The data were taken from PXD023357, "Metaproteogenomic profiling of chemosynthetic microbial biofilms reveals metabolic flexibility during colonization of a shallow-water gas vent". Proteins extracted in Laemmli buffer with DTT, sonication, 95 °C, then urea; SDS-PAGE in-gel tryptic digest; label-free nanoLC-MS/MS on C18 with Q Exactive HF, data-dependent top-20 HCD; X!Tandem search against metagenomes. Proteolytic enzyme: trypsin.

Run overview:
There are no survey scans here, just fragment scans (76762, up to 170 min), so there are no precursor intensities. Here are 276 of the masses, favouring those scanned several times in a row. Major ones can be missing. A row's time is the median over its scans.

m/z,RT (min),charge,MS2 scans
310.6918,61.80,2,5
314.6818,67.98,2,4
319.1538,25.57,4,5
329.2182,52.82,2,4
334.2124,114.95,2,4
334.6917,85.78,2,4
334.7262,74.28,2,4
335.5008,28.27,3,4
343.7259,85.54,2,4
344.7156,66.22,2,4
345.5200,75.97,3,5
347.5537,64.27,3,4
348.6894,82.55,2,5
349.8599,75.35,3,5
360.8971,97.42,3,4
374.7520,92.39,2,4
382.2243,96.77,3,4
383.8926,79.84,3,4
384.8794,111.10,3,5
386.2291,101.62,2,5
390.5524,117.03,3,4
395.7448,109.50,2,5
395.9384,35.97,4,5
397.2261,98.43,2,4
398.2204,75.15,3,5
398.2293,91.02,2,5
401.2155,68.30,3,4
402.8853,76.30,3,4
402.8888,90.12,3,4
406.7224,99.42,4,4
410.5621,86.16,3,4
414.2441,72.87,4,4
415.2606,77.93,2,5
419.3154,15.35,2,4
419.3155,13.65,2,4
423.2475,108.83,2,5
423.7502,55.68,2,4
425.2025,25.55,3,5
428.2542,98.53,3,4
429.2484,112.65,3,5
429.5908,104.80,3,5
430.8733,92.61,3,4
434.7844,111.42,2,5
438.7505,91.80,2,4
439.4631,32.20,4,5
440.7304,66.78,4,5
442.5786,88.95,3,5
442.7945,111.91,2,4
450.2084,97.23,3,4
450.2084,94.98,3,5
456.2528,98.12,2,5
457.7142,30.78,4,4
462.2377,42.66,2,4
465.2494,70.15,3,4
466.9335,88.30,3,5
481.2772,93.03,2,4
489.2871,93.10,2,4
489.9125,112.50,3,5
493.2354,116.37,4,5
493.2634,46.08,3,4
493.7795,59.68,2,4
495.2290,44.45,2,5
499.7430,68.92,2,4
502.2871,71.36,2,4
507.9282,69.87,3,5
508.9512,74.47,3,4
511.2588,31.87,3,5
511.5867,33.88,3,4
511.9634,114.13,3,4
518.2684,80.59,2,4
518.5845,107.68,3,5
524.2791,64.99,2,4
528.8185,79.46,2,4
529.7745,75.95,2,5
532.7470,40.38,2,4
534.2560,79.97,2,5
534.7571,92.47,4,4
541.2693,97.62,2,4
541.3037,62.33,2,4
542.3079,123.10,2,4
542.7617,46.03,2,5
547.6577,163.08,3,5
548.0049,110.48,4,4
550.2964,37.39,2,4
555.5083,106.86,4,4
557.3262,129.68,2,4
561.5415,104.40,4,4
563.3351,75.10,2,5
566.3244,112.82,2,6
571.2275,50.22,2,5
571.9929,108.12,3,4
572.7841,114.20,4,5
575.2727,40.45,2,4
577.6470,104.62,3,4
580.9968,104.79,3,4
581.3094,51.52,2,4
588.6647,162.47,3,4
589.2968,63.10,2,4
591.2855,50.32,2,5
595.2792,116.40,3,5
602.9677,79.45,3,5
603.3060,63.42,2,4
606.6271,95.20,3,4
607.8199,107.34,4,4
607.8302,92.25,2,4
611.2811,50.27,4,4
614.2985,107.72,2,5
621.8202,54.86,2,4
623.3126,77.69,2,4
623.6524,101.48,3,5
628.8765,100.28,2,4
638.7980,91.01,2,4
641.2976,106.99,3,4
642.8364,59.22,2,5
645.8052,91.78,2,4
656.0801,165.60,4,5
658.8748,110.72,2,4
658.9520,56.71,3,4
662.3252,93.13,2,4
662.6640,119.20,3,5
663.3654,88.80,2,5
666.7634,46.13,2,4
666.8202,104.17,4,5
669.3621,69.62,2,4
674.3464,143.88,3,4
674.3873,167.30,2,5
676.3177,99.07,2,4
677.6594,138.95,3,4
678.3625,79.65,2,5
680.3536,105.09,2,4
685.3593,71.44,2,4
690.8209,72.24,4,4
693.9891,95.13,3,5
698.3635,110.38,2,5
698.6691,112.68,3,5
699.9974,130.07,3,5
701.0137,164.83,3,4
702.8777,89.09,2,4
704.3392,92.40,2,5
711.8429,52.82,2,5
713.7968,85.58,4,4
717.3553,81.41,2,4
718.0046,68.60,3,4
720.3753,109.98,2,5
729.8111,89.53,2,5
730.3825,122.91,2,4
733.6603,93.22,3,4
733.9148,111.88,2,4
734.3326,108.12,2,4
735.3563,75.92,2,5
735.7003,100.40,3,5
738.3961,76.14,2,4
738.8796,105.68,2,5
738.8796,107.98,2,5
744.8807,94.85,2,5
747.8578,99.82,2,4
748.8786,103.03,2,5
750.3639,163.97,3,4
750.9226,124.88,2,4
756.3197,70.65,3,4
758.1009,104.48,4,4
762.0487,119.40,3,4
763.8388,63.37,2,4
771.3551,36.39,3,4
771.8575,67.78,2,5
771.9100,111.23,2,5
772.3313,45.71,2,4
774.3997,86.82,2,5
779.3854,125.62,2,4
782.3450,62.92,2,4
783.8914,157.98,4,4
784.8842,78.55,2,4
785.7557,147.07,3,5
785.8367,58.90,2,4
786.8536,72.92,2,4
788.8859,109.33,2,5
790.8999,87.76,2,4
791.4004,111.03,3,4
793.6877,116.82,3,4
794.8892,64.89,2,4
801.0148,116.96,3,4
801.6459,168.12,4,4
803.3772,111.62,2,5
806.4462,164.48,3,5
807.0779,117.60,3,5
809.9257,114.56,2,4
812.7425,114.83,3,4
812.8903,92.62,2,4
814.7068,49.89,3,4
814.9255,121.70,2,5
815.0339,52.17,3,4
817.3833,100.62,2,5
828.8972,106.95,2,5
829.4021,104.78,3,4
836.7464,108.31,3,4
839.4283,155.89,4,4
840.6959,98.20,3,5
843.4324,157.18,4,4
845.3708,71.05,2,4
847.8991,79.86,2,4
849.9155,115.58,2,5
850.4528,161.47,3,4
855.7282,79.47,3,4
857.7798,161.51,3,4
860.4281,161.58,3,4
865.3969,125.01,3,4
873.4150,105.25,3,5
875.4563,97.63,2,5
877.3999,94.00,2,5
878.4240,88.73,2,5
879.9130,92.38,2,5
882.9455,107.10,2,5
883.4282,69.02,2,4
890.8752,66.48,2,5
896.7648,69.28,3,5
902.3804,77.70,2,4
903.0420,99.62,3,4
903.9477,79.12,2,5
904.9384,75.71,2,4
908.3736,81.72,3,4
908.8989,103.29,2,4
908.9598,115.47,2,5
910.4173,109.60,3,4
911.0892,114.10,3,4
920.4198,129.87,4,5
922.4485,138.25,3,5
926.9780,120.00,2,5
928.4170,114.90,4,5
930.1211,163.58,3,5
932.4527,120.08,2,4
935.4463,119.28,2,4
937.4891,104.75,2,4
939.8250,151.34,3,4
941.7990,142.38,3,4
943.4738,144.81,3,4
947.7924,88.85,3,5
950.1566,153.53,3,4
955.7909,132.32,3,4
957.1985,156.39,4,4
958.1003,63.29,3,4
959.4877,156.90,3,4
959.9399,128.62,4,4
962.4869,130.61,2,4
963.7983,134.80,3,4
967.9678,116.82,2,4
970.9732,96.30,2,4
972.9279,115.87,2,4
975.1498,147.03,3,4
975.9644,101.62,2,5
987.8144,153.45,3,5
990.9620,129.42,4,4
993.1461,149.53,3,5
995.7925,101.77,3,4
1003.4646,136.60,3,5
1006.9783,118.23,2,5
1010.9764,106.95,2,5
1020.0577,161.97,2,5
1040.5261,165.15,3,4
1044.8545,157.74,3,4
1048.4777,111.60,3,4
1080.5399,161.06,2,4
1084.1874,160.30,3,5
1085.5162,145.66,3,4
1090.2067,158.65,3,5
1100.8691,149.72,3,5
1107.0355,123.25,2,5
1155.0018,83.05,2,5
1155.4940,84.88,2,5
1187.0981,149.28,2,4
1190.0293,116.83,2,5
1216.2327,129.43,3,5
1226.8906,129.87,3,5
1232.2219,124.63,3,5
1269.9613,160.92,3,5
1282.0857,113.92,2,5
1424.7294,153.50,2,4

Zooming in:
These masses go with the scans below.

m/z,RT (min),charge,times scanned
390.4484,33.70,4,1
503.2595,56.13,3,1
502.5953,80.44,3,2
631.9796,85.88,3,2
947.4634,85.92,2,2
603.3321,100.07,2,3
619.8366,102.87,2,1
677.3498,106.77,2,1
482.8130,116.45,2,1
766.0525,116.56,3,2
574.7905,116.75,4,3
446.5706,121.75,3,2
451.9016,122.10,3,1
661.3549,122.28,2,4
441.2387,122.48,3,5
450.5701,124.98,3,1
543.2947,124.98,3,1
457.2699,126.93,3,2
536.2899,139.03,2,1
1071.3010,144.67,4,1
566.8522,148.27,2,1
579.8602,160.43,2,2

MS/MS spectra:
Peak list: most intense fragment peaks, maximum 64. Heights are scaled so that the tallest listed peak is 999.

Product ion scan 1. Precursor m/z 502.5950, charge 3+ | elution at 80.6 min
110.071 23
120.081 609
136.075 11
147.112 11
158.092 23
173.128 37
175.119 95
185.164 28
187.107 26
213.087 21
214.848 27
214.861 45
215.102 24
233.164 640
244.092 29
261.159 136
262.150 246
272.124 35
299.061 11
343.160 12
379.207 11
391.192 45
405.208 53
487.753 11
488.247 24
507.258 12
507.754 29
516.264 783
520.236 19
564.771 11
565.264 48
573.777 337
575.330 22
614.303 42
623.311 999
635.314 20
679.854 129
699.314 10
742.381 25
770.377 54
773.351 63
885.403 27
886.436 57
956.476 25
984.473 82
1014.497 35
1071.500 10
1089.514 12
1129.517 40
Candidate: FIVDGALNREESR
Confidence in the match: 99%
Marked peaks:
* 120.08 = imm F
* 158.09 = y1-NH3+
* 175.12 = y1+
* 187.11 = int. VD-CO
* 215.10 = int. VD
* 233.16 = a2+
* 244.09 = int. DGA
* 261.16 = b2+
* 262.15 = y2+
* 272.12 = int. VDG
* 343.16 = int. VDGA
* 391.19 = y3+
* 487.75 = y8++
* 507.26 = y9-H2O++
* 507.75 = y9-NH3++
* 516.26 = y9++
* 520.24 = y4+
* 564.77 = y10-H2O++
* 565.26 = y10-NH3++
* 573.78 = y10++
* 614.30 = b11-NH3++
* 623.31 = y11++
* 679.85 = y12++
* 773.35 = y6-NH3+
* 886.44 = y7-NH3+
* 1014.50 = y9-NH3+
* 1129.52 = y10-NH3+

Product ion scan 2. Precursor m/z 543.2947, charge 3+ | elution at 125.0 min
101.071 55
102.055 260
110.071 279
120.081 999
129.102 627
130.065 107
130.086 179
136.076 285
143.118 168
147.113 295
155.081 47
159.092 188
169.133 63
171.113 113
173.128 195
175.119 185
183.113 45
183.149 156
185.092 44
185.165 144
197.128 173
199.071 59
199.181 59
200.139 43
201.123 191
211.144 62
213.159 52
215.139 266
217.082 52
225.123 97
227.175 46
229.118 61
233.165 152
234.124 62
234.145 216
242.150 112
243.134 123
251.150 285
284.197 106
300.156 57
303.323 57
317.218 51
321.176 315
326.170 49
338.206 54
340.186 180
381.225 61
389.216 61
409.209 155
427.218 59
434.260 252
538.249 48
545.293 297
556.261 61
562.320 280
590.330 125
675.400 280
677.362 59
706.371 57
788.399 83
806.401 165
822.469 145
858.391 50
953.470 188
Candidate: LHPLESEFIQLSSK
Confidence in the match: 99%
Marked peaks:
* 101.07 = imm Q
* 102.06 = imm E
* 110.07 = imm H
* 120.08 = imm F
* 129.10 = y1-H2O+
* 130.09 = y1-NH3+
* 147.11 = y1+
* 173.13 = int. LS-CO
* 183.11 = int. LS-H2O
* 183.15 = int. PL-CO
* 199.07 = int. ES-H2O
* 201.12 = int. LS
* 211.14 = int. PL
* 215.14 = int. LE-CO
* 217.08 = int. ES
* 225.12 = int. LE-H2O
* 234.15 = y2+
* 242.15 = int. IQ
* 243.13 = int. LE
* 251.15 = b2+
* 321.18 = y3+
* 338.21 = y6++
* 340.19 = int. PLE
* 389.22 = int. FIQ
* 427.22 = int. PLES
* 434.26 = y4+
* 545.29 = y5-NH3+
* 556.26 = int. PLESE
* 562.32 = y5+
* 590.33 = b5+
* 675.40 = y6+
* 677.36 = b6+
* 788.40 = b7-H2O+
* 806.40 = b7+
* 822.47 = y7+
* 953.47 = b8+

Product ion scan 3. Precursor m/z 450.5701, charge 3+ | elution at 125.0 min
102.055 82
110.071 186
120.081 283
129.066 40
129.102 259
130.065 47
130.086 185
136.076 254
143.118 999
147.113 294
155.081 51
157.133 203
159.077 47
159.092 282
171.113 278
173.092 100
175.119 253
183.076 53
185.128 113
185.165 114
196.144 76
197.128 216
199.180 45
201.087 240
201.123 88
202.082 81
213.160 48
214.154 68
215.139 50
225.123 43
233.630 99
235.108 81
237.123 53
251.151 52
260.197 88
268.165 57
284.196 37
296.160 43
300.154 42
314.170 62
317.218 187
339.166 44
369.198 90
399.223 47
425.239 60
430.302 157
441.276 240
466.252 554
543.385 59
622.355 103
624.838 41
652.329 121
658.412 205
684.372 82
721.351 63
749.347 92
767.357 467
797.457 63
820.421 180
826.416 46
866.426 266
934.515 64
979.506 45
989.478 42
Candidate: GLEAIVS[Formyl]WPGHR
Confidence in the match: 90%
Marked peaks:
* 102.06 = imm E
* 110.07 = imm H
* 143.12 = a2+
* 155.08 = int. PG
* 157.13 = int. AI-CO
* 159.09 = imm W
* 171.11 = b2+
* 173.09 = int. EA-CO
* 175.12 = y1+
* 183.08 = int. EA-H2O
* 185.13 = int. AI
* 185.17 = int. IV-CO
* 201.09 = int. EA
* 213.16 = int. IV
* 233.63 = y4++
* 284.20 = int. AIV
* 296.16 = int. LEA-H2O
* 300.15 = b3+
* 314.17 = int. LEA
* 369.20 = y3+
* 399.22 = int. AIVS[Formyl]
* 466.25 = y4+
* 652.33 = y5+
* 749.35 = y6-H2O+
* 767.36 = y6+
* 866.43 = y7+
* 979.51 = y8+

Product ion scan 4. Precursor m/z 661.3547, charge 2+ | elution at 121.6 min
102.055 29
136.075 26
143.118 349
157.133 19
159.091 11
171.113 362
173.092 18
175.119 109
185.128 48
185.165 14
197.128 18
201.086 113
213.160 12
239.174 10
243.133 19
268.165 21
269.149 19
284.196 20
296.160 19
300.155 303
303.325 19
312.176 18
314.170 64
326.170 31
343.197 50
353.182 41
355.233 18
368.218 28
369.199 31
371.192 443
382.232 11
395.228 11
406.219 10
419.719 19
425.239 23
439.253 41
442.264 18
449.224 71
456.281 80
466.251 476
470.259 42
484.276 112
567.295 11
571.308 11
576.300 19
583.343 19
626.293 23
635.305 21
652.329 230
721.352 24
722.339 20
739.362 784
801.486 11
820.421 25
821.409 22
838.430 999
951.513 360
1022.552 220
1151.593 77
Relative to scan 3, this peptide measures about 27.99 Da lighter. Shared peaks include that scan's b2+, b3+, y1+, y3+, y4+ and y5+. Moved by the same mass: that scan's y6+ to 739.36, y7+ to 838.43, y8+ to 951.51.
Candidate: GLEAIVSWPGHR
Confidence in the match: 99%
Marked peaks:
* 102.06 = imm E
* 143.12 = a2+
* 157.13 = int. AI-CO
* 159.09 = imm W
* 171.11 = b2+
* 173.09 = int. EA-CO
* 175.12 = y1+
* 185.13 = int. AI
* 185.17 = int. IV-CO
* 201.09 = int. EA
* 213.16 = int. IV
* 243.13 = int. LE
* 284.20 = int. AIV
* 296.16 = int. LEA-H2O
* 300.16 = b3+
* 312.18 = y2+
* 314.17 = int. LEA
* 343.20 = a4+
* 353.18 = b4-H2O+
* 369.20 = y3+
* 371.19 = b4+
* 419.72 = y7++
* 449.22 = y4-NH3+
* 456.28 = a5+
* 466.25 = y4+
* 484.28 = b5+
* 567.30 = y10-H2O++
* 576.30 = y10++
* 583.34 = b6+
* 635.31 = y5-NH3+
* 652.33 = y5+
* 721.35 = y6-H2O+
* 722.34 = y6-NH3+
* 739.36 = y6+
* 820.42 = y7-H2O+
* 821.41 = y7-NH3+
* 838.43 = y7+
* 951.51 = y8+
* 1022.55 = y9+
* 1151.59 = y10+

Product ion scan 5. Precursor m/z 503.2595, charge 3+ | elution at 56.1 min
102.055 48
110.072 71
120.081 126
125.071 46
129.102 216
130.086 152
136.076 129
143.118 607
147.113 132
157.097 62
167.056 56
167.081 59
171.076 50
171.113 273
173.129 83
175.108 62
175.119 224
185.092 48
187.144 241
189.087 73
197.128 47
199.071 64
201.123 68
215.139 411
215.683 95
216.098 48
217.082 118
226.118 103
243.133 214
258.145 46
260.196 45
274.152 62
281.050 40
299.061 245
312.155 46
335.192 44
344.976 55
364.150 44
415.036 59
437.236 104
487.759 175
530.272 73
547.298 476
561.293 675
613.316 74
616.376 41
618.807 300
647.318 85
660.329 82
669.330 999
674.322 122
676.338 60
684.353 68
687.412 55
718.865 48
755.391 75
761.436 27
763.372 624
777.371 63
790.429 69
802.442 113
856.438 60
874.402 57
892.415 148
Candidate: none found

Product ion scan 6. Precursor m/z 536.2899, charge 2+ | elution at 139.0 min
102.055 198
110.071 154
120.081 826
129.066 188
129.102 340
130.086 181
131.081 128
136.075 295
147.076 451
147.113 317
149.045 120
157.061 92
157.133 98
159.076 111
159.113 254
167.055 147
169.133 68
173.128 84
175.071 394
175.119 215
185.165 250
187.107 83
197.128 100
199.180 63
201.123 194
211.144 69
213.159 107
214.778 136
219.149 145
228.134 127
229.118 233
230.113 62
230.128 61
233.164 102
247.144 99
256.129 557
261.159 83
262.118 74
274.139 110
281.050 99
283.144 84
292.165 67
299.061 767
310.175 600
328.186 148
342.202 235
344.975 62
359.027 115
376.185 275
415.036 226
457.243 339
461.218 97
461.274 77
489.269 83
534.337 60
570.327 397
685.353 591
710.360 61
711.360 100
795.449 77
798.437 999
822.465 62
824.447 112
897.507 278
Candidate: SSVLDLFYK
Confidence in the match: 99%
Marked peaks:
* 120.08 = imm F
* 129.10 = y1-H2O+
* 130.09 = y1-NH3+
* 136.08 = imm Y
* 147.08 = a2+
* 147.11 = y1+
* 157.06 = b2-H2O+
* 159.11 = int. SV-CO
* 175.07 = b2+
* 185.17 = int. VL-CO
* 187.11 = int. SV
* 201.12 = int. LD-CO
* 213.16 = int. VL
* 229.12 = int. LD
* 233.16 = int. LF-CO
* 256.13 = b3-H2O+
* 261.16 = int. LF
* 274.14 = b3+
* 292.17 = y2-H2O+
* 310.18 = y2+
* 328.19 = int. VLD
* 342.20 = int. LDL
* 376.19 = int. DLF
* 457.24 = y3+
* 489.27 = int. LDLF
* 570.33 = y4+
* 685.35 = y5+
* 798.44 = y6+
* 897.51 = y7+

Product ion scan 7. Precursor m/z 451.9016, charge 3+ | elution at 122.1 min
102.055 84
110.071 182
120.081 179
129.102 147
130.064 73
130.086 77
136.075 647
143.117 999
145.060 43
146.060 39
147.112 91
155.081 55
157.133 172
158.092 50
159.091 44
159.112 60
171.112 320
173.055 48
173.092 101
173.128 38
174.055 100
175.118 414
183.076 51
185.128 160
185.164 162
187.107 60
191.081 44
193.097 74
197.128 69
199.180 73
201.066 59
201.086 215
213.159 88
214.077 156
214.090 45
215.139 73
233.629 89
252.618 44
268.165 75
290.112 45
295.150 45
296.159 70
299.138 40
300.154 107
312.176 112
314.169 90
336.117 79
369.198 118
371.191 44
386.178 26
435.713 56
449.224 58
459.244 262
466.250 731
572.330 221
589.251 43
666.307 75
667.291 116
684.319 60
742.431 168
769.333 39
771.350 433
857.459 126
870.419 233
Against scan 4, the neutral mass is about 31.99 Da heavier. Recurring here: that scan's b2+, b3+, b4+, y1+, y2+, y3+ and y4+. Moved by the same mass, divided by the ion's charge: scan 4's y5+ to 684.32, y6+ to 771.35, y7+ to 870.42, y7++ to 435.71.
Candidate: GLEAIVSW[Dioxidation]PGHR
Confidence in the match: 90%
Marked peaks:
* 102.06 = imm E
* 110.07 = imm H
* 143.12 = a2+
* 155.08 = int. PG
* 157.13 = int. AI-CO
* 158.09 = y1-NH3+
* 159.09 = imm W
* 159.11 = int. VS-CO
* 171.11 = b2+
* 173.09 = int. EA-CO
* 175.12 = y1+
* 183.08 = int. EA-H2O
* 185.13 = int. AI
* 185.16 = int. IV-CO
* 187.11 = int. VS
* 201.09 = int. EA
* 213.16 = int. IV
* 233.63 = y4++
* 295.15 = y2-NH3+
* 296.16 = int. LEA-H2O
* 300.15 = b3+
* 312.18 = y2+
* 314.17 = int. LEA
* 369.20 = y3+
* 371.19 = b4+
* 386.18 = y6++
* 435.71 = y7++
* 449.22 = y4-NH3+
* 466.25 = y4+
* 667.29 = y5-NH3+
* 684.32 = y5+
* 771.35 = y6+
* 870.42 = y7+

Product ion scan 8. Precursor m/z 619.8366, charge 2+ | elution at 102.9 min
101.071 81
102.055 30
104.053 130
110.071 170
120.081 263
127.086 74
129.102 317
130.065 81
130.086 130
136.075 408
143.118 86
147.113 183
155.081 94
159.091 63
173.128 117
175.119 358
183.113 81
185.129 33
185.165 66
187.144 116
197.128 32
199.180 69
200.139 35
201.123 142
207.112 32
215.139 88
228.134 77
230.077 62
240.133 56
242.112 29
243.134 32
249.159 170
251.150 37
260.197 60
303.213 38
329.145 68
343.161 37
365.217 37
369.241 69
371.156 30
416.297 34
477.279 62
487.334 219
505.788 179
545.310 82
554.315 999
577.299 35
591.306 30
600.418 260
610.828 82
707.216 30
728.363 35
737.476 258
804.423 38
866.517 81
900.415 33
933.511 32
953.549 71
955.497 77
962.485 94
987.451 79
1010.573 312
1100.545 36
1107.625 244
Candidate: MPGSEHLALKR
Confidence in the match: 99%
Marked peaks:
* 102.06 = imm E
* 104.05 = imm M
* 110.07 = imm H
* 127.09 = int. PG-CO
* 155.08 = int. PG
* 175.12 = y1+
* 185.13 = int. LA
* 242.11 = int. PGS
* 251.15 = int. HL
* 303.21 = y2+
* 369.24 = y6++
* 371.16 = int. PGSE
* 416.30 = y3+
* 477.28 = y8++
* 487.33 = y4+
* 505.79 = y9++
* 545.31 = y10-H2O++
* 554.32 = y10++
* 600.42 = y5+
* 610.83 = precursor-H2O++
* 737.48 = y6+
* 866.52 = y7+
* 953.55 = y8+
* 1010.57 = y9+
* 1107.63 = y10+

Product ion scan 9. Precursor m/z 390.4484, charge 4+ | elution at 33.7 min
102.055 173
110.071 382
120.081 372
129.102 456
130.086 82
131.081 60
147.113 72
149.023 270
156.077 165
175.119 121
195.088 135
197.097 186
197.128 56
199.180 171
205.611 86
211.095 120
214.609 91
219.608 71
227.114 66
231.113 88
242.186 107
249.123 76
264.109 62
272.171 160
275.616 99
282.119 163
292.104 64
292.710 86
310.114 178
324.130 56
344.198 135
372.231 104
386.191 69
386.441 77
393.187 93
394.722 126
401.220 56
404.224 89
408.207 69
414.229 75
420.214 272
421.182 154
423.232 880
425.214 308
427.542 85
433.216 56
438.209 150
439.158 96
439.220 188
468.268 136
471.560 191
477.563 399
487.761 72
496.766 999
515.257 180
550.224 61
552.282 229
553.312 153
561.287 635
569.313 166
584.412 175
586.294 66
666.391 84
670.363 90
Candidate: KN[Deamidated]GHEFGTTTGRPR
Confidence in the match: 95%
Marked peaks:
* 102.06 = imm E
* 110.07 = imm H
* 120.08 = imm F
* 175.12 = y1+
* 195.09 = int. GH
* 211.10 = b4-NH3++
* 219.61 = b4++
* 272.17 = y2+
* 275.62 = b5-NH3++
* 310.11 = int. N[Deamidated]GH
* 324.13 = int. GHE
* 344.20 = y6++
* 386.19 = precursor-NH3++++
* 386.44 = precursor-NH3++++ iso1
* 394.72 = y7++
* 414.23 = y8-H2O++
* 420.21 = y11+++
* 421.18 = b4-NH3+
* 423.23 = y8++
* 438.21 = b4+
* 439.16 = int. N[Deamidated]GHE
* 439.22 = y12+++
* 468.27 = y4-NH3+
* 477.56 = y13+++
* 487.76 = y9-H2O++
* 496.77 = y9++
* 550.22 = b5-NH3+
* 552.28 = y10-H2O++
* 561.29 = y10++
* 569.31 = y5-NH3+
* 670.36 = y6-NH3+

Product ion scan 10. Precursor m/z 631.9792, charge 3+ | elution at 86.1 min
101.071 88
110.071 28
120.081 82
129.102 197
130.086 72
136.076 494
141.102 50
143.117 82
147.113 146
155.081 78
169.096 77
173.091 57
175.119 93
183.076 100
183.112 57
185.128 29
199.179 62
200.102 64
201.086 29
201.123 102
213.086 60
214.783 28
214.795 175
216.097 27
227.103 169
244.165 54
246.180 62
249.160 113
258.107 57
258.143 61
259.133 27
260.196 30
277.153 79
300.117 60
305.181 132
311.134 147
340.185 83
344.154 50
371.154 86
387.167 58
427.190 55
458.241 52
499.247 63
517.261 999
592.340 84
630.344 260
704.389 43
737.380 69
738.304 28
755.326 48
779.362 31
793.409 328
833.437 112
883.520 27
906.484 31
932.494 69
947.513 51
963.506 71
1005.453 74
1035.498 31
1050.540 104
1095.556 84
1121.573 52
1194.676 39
Candidate: EAQTNQTASGLYIPDSAK
Confidence in the match: 99%
Marked peaks:
* 101.07 = imm Q
* 129.10 = y1-H2O+
* 130.09 = y1-NH3+
* 136.08 = imm Y
* 147.11 = y1+
* 173.09 = a2+
* 183.08 = b2-H2O+
* 200.10 = int. AQ
* 201.09 = b2+
* 201.12 = y2-NH3+
* 213.09 = int. PD
* 216.10 = int. TN
* 249.16 = int. LY-CO
* 258.14 = int. SGL
* 259.13 = y5++
* 277.15 = int. LY
* 300.12 = int. PDS
* 305.18 = y3+
* 311.13 = b3-H2O+
* 344.15 = int. QTN
* 371.15 = int. PDSA
* 499.25 = y5-H2O+
* 517.26 = y5+
* 630.34 = y6+
* 755.33 = b7-H2O+
* 793.41 = y7+
* 906.48 = y8+
* 963.51 = y9+
* 1050.54 = y10+
* 1121.57 = y11+

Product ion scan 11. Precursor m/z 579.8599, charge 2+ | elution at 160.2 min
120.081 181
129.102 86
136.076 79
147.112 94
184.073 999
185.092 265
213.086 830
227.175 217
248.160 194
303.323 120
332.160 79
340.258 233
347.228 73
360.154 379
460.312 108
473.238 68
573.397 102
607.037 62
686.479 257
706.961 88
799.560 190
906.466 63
Candidate: [Delta:H(2)C(2)]-EGFILLLVTK
Confidence in the match: 90%
Marked peaks:
* 120.08 = imm F
* 129.10 = y1-H2O+
* 147.11 = y1+
* 185.09 = a2+
* 213.09 = b2+
* 227.18 = int. IL
* 248.16 = y2+
* 332.16 = a3+
* 340.26 = int. ILL
* 347.23 = y3+
* 360.15 = b3+
* 460.31 = y4+
* 473.24 = b4+
* 573.40 = y5+
* 686.48 = y6+
* 799.56 = y7+

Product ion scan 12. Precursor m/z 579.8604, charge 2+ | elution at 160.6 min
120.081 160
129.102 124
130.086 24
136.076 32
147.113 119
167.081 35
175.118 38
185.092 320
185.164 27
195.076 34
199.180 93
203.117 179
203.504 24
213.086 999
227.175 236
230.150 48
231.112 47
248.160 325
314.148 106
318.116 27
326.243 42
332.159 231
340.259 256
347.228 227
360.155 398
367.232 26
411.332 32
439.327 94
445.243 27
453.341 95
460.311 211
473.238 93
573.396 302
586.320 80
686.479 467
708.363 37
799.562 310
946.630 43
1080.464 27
The same precursor as scan 11 and at about the same time. Shared peaks include scan 11's b4+, y1+, y2+, y3+, y4+, y5+, y6+ and y7+.
Candidate: [Delta:H(2)C(2)]-EGFILLLVTK
Confidence in the match: 90%
Marked peaks:
* 120.08 = imm F
* 129.10 = y1-H2O+
* 130.09 = y1-NH3+
* 147.11 = y1+
* 185.09 = a2+
* 195.08 = b2-H2O+
* 199.18 = int. IL-CO
* 213.09 = b2+
* 227.18 = int. IL
* 230.15 = y2-H2O+
* 248.16 = y2+
* 326.24 = int. LLV
* 332.16 = a3+
* 340.26 = int. ILL
* 347.23 = y3+
* 360.16 = b3+
* 439.33 = int. LLLV
* 445.24 = a4+
* 453.34 = int. ILLL
* 460.31 = y4+
* 473.24 = b4+
* 573.40 = y5+
* 586.32 = b5+
* 686.48 = y6+
* 799.56 = y7+
* 946.63 = y8+

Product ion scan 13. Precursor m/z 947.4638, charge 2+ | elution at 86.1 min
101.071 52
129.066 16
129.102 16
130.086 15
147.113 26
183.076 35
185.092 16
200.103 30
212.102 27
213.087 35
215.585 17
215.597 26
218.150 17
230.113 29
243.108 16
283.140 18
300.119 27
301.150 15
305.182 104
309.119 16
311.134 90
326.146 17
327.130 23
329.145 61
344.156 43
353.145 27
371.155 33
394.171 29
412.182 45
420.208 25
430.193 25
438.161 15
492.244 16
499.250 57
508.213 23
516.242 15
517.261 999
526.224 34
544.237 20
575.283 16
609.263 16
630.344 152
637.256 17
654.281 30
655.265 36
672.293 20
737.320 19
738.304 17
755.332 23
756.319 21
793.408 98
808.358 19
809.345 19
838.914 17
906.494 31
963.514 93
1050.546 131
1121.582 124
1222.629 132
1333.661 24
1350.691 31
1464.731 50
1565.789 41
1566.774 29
The same neutral mass as scan 10, in a different charge state and at about the same time. Recurring here: that scan's y3+, y5+, y6+, y7+, y8+, y9+, y10+ and y11+.
Candidate: EAQTNQTASGLYIPDSAK
Confidence in the match: 99%
Marked peaks:
* 101.07 = imm Q
* 129.10 = y1-H2O+
* 130.09 = y1-NH3+
* 147.11 = y1+
* 183.08 = b2-H2O+
* 185.09 = int. PD-CO
* 200.10 = int. AQ
* 212.10 = int. QT-H2O
* 213.09 = int. PD
* 218.15 = y2+
* 230.11 = int. QT
* 243.11 = int. NQ
* 300.12 = int. PDS
* 301.15 = a3+
* 305.18 = y3+
* 311.13 = b3-H2O+
* 326.15 = int. QTN-H2O
* 329.15 = b3+
* 344.16 = int. QTN
* 371.16 = int. PDSA
* 412.18 = b4-H2O+
* 420.21 = y4+
* 430.19 = b4+
* 499.25 = y5-H2O+
* 516.24 = a5+
* 517.26 = y5+
* 526.22 = b5-H2O+
* 544.24 = b5+
* 630.34 = y6+
* 654.28 = b6-H2O+
* 655.27 = b6-NH3+
* 672.29 = b6+
* 755.33 = b7-H2O+
* 756.32 = b7-NH3+
* 793.41 = y7+
* 838.91 = y16-NH3++
* 906.49 = y8+
* 963.51 = y9+
* 1050.55 = y10+
* 1121.58 = y11+
* 1222.63 = y12+
* 1333.66 = y13-NH3+
* 1350.69 = y13+
* 1464.73 = y14+
* 1565.79 = y15+

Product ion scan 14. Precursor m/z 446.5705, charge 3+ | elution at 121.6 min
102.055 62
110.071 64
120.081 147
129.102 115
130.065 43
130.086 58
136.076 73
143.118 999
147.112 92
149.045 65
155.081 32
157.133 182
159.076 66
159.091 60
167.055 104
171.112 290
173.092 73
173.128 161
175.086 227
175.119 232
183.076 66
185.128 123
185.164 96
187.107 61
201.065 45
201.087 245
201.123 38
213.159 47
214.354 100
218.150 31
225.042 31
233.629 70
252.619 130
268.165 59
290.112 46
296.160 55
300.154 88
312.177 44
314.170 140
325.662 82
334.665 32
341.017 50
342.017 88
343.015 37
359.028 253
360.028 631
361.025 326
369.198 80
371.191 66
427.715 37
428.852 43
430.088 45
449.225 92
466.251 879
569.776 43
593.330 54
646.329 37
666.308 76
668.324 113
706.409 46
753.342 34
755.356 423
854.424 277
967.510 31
Against scan 4, this peptide measures about 15.99 Da heavier. The peaks in common include that scan's b2+, b3+, b4+, y1+, y2+, y3+ and y4+. Moved by the same mass, divided by the ion's charge: that scan's y5+ to 668.32, y6+ to 755.36, y7+ to 854.42, y7++ to 427.72, y8+ to 967.51.
Candidate: GLEAIVSW[Oxidation]PGHR
Confidence in the match: 90%
Marked peaks:
* 102.06 = imm E
* 110.07 = imm H
* 143.12 = a2+
* 155.08 = int. PG
* 157.13 = int. AI-CO
* 159.09 = imm W
* 171.11 = b2+
* 173.09 = int. EA-CO
* 175.12 = y1+
* 183.08 = int. EA-H2O
* 185.13 = int. AI
* 185.16 = int. IV-CO
* 187.11 = int. VS
* 201.09 = int. EA
* 213.16 = int. IV
* 233.63 = y4++
* 290.11 = int. SW[Oxidation]
* 296.16 = int. LEA-H2O
* 300.15 = b3+
* 312.18 = y2+
* 314.17 = int. LEA
* 334.67 = y5++
* 369.20 = y3+
* 371.19 = b4+
* 427.72 = y7++
* 449.23 = y4-NH3+
* 466.25 = y4+
* 668.32 = y5+
* 755.36 = y6+
* 854.42 = y7+
* 967.51 = y8+

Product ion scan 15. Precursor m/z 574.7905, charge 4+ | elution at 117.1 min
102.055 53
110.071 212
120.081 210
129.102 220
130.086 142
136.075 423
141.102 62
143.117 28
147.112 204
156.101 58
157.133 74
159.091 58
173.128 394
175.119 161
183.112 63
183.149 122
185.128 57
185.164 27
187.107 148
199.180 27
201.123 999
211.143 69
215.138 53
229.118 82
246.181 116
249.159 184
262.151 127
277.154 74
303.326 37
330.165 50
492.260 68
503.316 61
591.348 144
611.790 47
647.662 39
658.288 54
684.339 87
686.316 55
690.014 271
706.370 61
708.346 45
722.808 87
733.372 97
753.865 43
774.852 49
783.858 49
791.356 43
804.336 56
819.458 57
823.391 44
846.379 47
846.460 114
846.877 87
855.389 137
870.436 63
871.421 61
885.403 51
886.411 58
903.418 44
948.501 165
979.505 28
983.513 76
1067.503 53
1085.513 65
Candidate: DIQNIREDELSHLDDSGIVK
Confidence in the match: 90%
Marked peaks:
* 102.06 = imm E
* 110.07 = imm H
* 129.10 = y1-H2O+
* 130.09 = y1-NH3+
* 147.11 = y1+
* 201.12 = a2+
* 229.12 = b2+
* 246.18 = y2+
* 330.17 = int. ELS
* 492.26 = y9++
* 503.32 = y5+
* 690.01 = y18+++
* 733.37 = y7+
* 846.46 = y8+
* 983.51 = y9+

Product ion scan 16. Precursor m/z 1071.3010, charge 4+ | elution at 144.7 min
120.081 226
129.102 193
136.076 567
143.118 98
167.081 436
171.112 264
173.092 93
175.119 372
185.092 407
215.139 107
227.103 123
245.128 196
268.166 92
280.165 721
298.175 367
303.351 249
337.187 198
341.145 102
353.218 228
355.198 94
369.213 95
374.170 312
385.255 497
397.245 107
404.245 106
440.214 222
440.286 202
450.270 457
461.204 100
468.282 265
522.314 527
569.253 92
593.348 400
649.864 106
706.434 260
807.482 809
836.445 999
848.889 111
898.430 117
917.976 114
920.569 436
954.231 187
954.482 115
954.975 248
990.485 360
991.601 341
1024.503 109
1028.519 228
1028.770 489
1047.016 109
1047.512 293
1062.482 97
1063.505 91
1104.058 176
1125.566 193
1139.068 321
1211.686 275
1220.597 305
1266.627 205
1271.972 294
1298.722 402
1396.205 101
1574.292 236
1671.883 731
Candidate: VAPSLPENVEVNELGENRSEVIAYPFESGYAITLAHPLR with an M+1 precursor
Confidence in the match: 35%
Next best: VAPSLPENVEVNELGEN[Deamidated]RSEVIAYPFESGYAITLAHPLR (confidence 35%); VAPSLPENVEVN[Deamidated]ELGENRSEVIAYPFESGYAITLAHPLR (confidence 10%)
Marked peaks, taking the likeliest candidate:
* 120.08 = imm F
* 136.08 = imm Y
* 143.12 = a2+
* 167.08 = int. PS-H2O
* 171.11 = b2+
* 175.12 = y1+
* 185.09 = int. PS
* 215.14 = int. IT
* 227.10 = int. PE
* 245.13 = int. PF
* 268.17 = b3+
* 280.17 = int. PSL-H2O
* 298.18 = int. PSL
* 337.19 = b4-H2O+
* 341.15 = int. PEN
* 355.20 = b4+
* 369.21 = int. APSL
* 374.17 = int. PFE
* 385.26 = y3+
* 404.25 = y7++
* 440.21 = int. PENV
* 440.29 = a5+
* 450.27 = b5-H2O+
* 461.20 = int. PFES
* 468.28 = b5+
* 522.31 = y4+
* 569.25 = int. PENVE
* 593.35 = y5+
* 649.86 = y12++
* 706.43 = y6+
* 807.48 = y7+
* 836.45 = y15++
* 917.98 = y16++
* 920.57 = y8+
* 991.60 = y9+
* 1028.52 = y37++++
* 1028.77 = y37++++ iso1
* 1125.57 = y30+++
* 1211.69 = y11+
* 1271.97 = y34+++
* 1298.72 = y12+
* 1671.88 = y15+

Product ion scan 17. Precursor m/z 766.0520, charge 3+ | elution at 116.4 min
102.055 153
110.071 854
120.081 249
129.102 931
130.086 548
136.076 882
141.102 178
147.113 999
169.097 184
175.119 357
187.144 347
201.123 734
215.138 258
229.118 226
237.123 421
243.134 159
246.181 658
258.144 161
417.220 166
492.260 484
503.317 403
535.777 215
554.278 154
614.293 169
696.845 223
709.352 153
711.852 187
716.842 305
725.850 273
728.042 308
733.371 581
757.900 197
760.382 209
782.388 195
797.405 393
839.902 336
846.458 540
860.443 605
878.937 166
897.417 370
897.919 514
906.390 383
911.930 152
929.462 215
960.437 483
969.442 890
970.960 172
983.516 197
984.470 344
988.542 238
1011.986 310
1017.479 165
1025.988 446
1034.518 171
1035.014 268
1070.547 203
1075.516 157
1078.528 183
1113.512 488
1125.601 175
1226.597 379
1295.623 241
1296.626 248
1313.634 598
The same neutral mass as scan 15, in a different charge state. The peaks in common include that scan's b2+, y1+, y2+, y5+, y7+, y8+, y9+ and y9++.
Candidate: DIQNIREDELSHLDDSGIVK
Confidence in the match: 99%
Marked peaks:
* 102.06 = imm E
* 110.07 = imm H
* 129.10 = y1-H2O+
* 130.09 = y1-NH3+
* 147.11 = y1+
* 201.12 = a2+
* 215.14 = int. EL-CO
* 229.12 = b2+
* 243.13 = int. EL
* 246.18 = y2+
* 258.14 = int. SGI
* 492.26 = y9++
* 503.32 = y5+
* 535.78 = y10++
* 716.84 = b12-H2O++
* 725.85 = b12++
* 733.37 = y7+
* 760.38 = precursor-NH3+++
* 782.39 = b13++
* 839.90 = b14++
* 846.46 = y8+
* 897.42 = b15++
* 897.92 = b15++ iso1
* 960.44 = b17-H2O++
* 969.44 = b17++
* 983.52 = y9+
* 984.47 = b8+
* 1017.48 = b18-NH3++
* 1025.99 = b18++
* 1034.52 = y18++
* 1035.01 = y18++ iso1
* 1070.55 = y10+
* 1075.52 = b19++
* 1113.51 = b9+
* 1226.60 = b10+
* 1295.62 = b11-H2O+
* 1296.63 = b11-H2O+ iso1
* 1313.63 = b11+

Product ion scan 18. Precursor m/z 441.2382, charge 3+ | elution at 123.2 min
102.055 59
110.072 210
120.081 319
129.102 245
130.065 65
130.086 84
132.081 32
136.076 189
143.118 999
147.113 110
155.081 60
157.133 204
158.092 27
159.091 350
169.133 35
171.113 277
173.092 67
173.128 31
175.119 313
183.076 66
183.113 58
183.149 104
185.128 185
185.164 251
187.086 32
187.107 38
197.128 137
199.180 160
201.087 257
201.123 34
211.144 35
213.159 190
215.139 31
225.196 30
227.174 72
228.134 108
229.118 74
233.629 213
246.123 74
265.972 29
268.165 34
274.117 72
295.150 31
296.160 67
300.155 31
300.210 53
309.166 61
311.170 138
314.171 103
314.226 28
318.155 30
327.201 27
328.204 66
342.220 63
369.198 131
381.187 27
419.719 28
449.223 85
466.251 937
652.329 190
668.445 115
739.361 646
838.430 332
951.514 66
Same neutral mass as scan 4, in a different charge state, but 2 min later. Shared peaks include scan 4's y1+, y3+, y4+, y5+, y6+, y7+, y7++ and y8+.
Candidate: GLEAIVSWPGHR
Confidence in the match: 99%
Marked peaks:
* 102.06 = imm E
* 110.07 = imm H
* 143.12 = a2+
* 155.08 = int. PG
* 157.13 = int. AI-CO
* 158.09 = y1-NH3+
* 159.09 = imm W
* 171.11 = b2+
* 173.09 = int. EA-CO
* 175.12 = y1+
* 183.08 = int. EA-H2O
* 185.13 = int. AI
* 185.16 = int. IV-CO
* 187.11 = int. VS
* 201.09 = int. EA
* 213.16 = int. IV
* 233.63 = y4++
* 246.12 = int. SW-CO
* 274.12 = int. SW
* 295.15 = y2-NH3+
* 296.16 = int. LEA-H2O
* 300.16 = b3+
* 314.17 = int. LEA
* 318.16 = y5-NH3++
* 369.20 = y3+
* 419.72 = y7++
* 449.22 = y4-NH3+
* 466.25 = y4+
* 652.33 = y5+
* 739.36 = y6+
* 838.43 = y7+
* 951.51 = y8+

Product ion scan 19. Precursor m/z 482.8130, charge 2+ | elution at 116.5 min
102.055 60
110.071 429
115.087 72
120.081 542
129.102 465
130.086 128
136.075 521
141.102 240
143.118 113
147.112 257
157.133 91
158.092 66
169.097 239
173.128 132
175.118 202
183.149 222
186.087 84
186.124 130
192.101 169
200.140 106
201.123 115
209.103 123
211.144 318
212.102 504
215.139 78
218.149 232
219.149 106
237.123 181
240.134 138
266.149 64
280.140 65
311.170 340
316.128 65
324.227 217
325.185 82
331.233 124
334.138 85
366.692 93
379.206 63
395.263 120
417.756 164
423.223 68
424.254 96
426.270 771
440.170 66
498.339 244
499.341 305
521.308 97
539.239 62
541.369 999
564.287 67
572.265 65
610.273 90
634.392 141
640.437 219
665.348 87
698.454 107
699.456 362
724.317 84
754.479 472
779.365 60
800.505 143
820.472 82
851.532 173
Candidate: LPNVPLIAK
Confidence in the match: 99%
Marked peaks:
* 129.10 = y1-H2O+
* 130.09 = y1-NH3+
* 147.11 = y1+
* 183.15 = a2+
* 200.14 = y2-H2O+
* 201.12 = y2-NH3+
* 211.14 = b2+
* 218.15 = y2+
* 311.17 = int. PNV
* 324.23 = int. PLI
* 325.19 = b3+
* 331.23 = y3+
* 395.26 = int. PLIA
* 417.76 = y8-NH3++
* 424.25 = b4+
* 426.27 = y8++
* 521.31 = b5+
* 541.37 = y5+
* 634.39 = b6+
* 640.44 = y6+
* 754.48 = y7+
* 800.51 = b8-H2O+
* 851.53 = y8+

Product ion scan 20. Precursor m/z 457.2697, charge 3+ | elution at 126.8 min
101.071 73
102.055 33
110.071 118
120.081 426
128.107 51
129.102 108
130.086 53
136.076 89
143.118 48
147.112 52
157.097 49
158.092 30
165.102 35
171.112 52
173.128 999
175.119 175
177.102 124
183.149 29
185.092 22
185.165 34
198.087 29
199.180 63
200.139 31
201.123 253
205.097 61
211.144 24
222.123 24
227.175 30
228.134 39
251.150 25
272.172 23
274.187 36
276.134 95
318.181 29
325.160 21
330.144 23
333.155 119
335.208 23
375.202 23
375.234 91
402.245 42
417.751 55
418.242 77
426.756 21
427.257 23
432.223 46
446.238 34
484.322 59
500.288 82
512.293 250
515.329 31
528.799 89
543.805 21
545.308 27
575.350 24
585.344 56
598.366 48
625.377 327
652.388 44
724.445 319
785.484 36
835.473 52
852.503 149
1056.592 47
Candidate: SILGFQVIHTVR
Confidence in the match: 99%
Marked peaks:
* 101.07 = imm Q
* 110.07 = imm H
* 120.08 = imm F
* 143.12 = int. LG-CO
* 158.09 = y1-NH3+
* 171.11 = int. LG
* 173.13 = a2+
* 175.12 = y1+
* 177.10 = int. GF-CO
* 199.18 = int. IL-CO
* 200.14 = int. QV-CO
* 201.12 = b2+
* 205.10 = int. GF
* 227.18 = int. IL
* 228.13 = int. QV
* 251.15 = int. IH
* 274.19 = y2+
* 276.13 = int. FQ
* 318.18 = int. LGF
* 333.16 = int. GFQ
* 375.20 = int. FQV
* 375.23 = y3+
* 417.75 = y7-H2O++
* 418.24 = y7-NH3++
* 426.76 = y7++
* 427.26 = y7++ iso1
* 432.22 = int. GFQV
* 446.24 = int. LGFQ
* 500.29 = y8++
* 512.29 = y4+
* 528.80 = y9++
* 585.34 = y10++
* 625.38 = y5+
* 724.45 = y6+
* 835.47 = y7-NH3+
* 852.50 = y7+
* 1056.59 = y9+

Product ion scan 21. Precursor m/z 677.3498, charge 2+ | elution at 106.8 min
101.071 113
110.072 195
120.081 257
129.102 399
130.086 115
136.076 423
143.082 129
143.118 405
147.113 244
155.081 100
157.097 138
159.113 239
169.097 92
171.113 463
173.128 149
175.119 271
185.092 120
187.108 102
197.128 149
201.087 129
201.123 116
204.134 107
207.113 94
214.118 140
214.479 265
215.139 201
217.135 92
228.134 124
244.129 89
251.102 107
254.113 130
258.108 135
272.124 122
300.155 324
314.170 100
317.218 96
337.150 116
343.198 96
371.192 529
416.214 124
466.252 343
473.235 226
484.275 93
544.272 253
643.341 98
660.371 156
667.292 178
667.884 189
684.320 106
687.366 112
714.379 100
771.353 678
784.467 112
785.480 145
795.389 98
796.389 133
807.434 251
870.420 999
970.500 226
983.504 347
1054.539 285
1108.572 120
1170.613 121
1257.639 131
Same neutral mass as scan 7, in a different charge state, but 15 min earlier. Shared peaks include that scan's b2+, b3+, b4+, y1+, y4+, y5+, y6+ and y7+.
Candidate: GLEAIVSW[Dioxidation]PGHR
Confidence in the match: 90%
Marked peaks:
* 110.07 = imm H
* 143.12 = a2+
* 155.08 = int. PG
* 159.11 = int. VS-CO
* 169.10 = int. VS-H2O
* 171.11 = b2+
* 175.12 = y1+
* 187.11 = int. VS
* 201.09 = int. EA
* 300.16 = b3+
* 314.17 = int. LEA
* 343.20 = a4+
* 371.19 = b4+
* 466.25 = y4+
* 484.28 = b5+
* 667.29 = y5-NH3+
* 684.32 = y5+
* 771.35 = y6+
* 870.42 = y7+
* 983.50 = y8+
* 1054.54 = y9+

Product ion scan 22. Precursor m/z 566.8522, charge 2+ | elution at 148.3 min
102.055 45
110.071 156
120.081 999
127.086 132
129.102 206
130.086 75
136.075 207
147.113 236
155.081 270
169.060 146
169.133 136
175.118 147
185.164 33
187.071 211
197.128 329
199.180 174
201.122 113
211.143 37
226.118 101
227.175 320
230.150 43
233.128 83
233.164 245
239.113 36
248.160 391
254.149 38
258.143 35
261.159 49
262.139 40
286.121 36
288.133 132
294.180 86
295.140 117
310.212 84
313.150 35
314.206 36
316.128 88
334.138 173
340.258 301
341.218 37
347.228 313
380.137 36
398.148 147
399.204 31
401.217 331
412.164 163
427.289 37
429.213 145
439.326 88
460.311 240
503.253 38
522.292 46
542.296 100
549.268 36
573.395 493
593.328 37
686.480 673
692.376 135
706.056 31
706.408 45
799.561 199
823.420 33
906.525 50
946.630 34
Compared with scan 11, the neutral mass is about 26.02 Da lighter. Recurring here: scan 11's y1+, y2+, y3+, y4+, y5+, y6+ and y7+. Moved by the same mass: that scan's b2+ to 187.07, b3+ to 334.14.
Candidate: EGFILLLVTK
Confidence in the match: 99%
Marked peaks:
* 102.06 = a1+
* 120.08 = imm F
* 129.10 = y1-H2O+
* 130.09 = y1-NH3+
* 147.11 = y1+
* 169.06 = b2-H2O+
* 187.07 = b2+
* 199.18 = int. IL-CO
* 201.12 = int. VT
* 227.18 = int. IL
* 230.15 = y2-H2O+
* 233.16 = int. FI-CO
* 248.16 = y2+
* 261.16 = int. FI
* 314.21 = int. LVT
* 316.13 = b3-H2O+
* 334.14 = b3+
* 340.26 = int. ILL
* 347.23 = y3+
* 427.29 = int. LLVT
* 429.21 = b4-H2O+
* 439.33 = int. LLLV
* 460.31 = y4+
* 542.30 = b5-H2O+
* 573.40 = y5+
* 686.48 = y6+
* 799.56 = y7+
* 946.63 = y8+

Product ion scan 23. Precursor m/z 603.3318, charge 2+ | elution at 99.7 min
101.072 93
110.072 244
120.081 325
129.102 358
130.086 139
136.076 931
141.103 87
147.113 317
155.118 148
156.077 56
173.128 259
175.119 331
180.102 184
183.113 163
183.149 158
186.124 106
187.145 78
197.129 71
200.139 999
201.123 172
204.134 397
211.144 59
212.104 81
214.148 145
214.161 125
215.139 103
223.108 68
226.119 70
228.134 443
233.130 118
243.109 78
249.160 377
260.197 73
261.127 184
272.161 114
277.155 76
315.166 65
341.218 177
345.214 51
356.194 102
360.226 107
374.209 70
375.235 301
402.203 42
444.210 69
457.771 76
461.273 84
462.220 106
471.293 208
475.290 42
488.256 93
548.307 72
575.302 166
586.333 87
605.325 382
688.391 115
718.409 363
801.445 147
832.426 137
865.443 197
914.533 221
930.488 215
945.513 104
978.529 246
Candidate: NILM[Oxidation]IGSTGVGK
Confidence in the match: 99%
Marked peaks:
* 129.10 = y1-H2O+
* 130.09 = y1-NH3+
* 147.11 = y1+
* 186.12 = y2-H2O+
* 200.14 = a2+
* 204.13 = y2+
* 228.13 = b2+
* 315.17 = int. TGVG
* 341.22 = b3+
* 360.23 = y4+
* 374.21 = int. ILM[Oxidation]
* 461.27 = y5+
* 488.26 = b4+
* 548.31 = y6+
* 605.33 = y7+
* 718.41 = y8+
* 801.45 = y9-CH4SO+
* 865.44 = y9+
* 914.53 = y10-CH4SO+
* 978.53 = y10+
Likely interfering peptide: YINQLLEEGK (2+), giving b2+ 277.16, y4+ 462.22, y5+ 575.30, y6+ 688.39, y8+ 930.49

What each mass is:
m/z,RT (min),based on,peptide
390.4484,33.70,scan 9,KN[Deamidated]GHEFGTTTGRPR
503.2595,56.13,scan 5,unassigned
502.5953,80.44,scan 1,FIVDGALNREESR
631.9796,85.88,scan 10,EAQTNQTASGLYIPDSAK
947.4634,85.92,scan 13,EAQTNQTASGLYIPDSAK
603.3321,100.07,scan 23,NILM[Oxidation]IGSTGVGK
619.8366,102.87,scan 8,MPGSEHLALKR
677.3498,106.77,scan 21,GLEAIVSW[Dioxidation]PGHR
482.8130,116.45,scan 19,LPNVPLIAK
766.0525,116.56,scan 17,DIQNIREDELSHLDDSGIVK
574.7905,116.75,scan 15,DIQNIREDELSHLDDSGIVK
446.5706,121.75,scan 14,GLEAIVSW[Oxidation]PGHR
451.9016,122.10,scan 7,GLEAIVSW[Dioxidation]PGHR
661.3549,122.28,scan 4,GLEAIVSWPGHR
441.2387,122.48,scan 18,GLEAIVSWPGHR
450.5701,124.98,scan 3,GLEAIVS[Formyl]WPGHR
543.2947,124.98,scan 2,LHPLESEFIQLSSK
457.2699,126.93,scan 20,SILGFQVIHTVR
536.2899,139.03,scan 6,SSVLDLFYK
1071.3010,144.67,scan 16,VAPSLPENVEVNELGENRSEVIAYPFESGYAITLAHPLR with an M+1 precursor (uncertain)
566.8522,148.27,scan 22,EGFILLLVTK
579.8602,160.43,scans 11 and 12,[Delta:H(2)C(2)]-EGFILLLVTK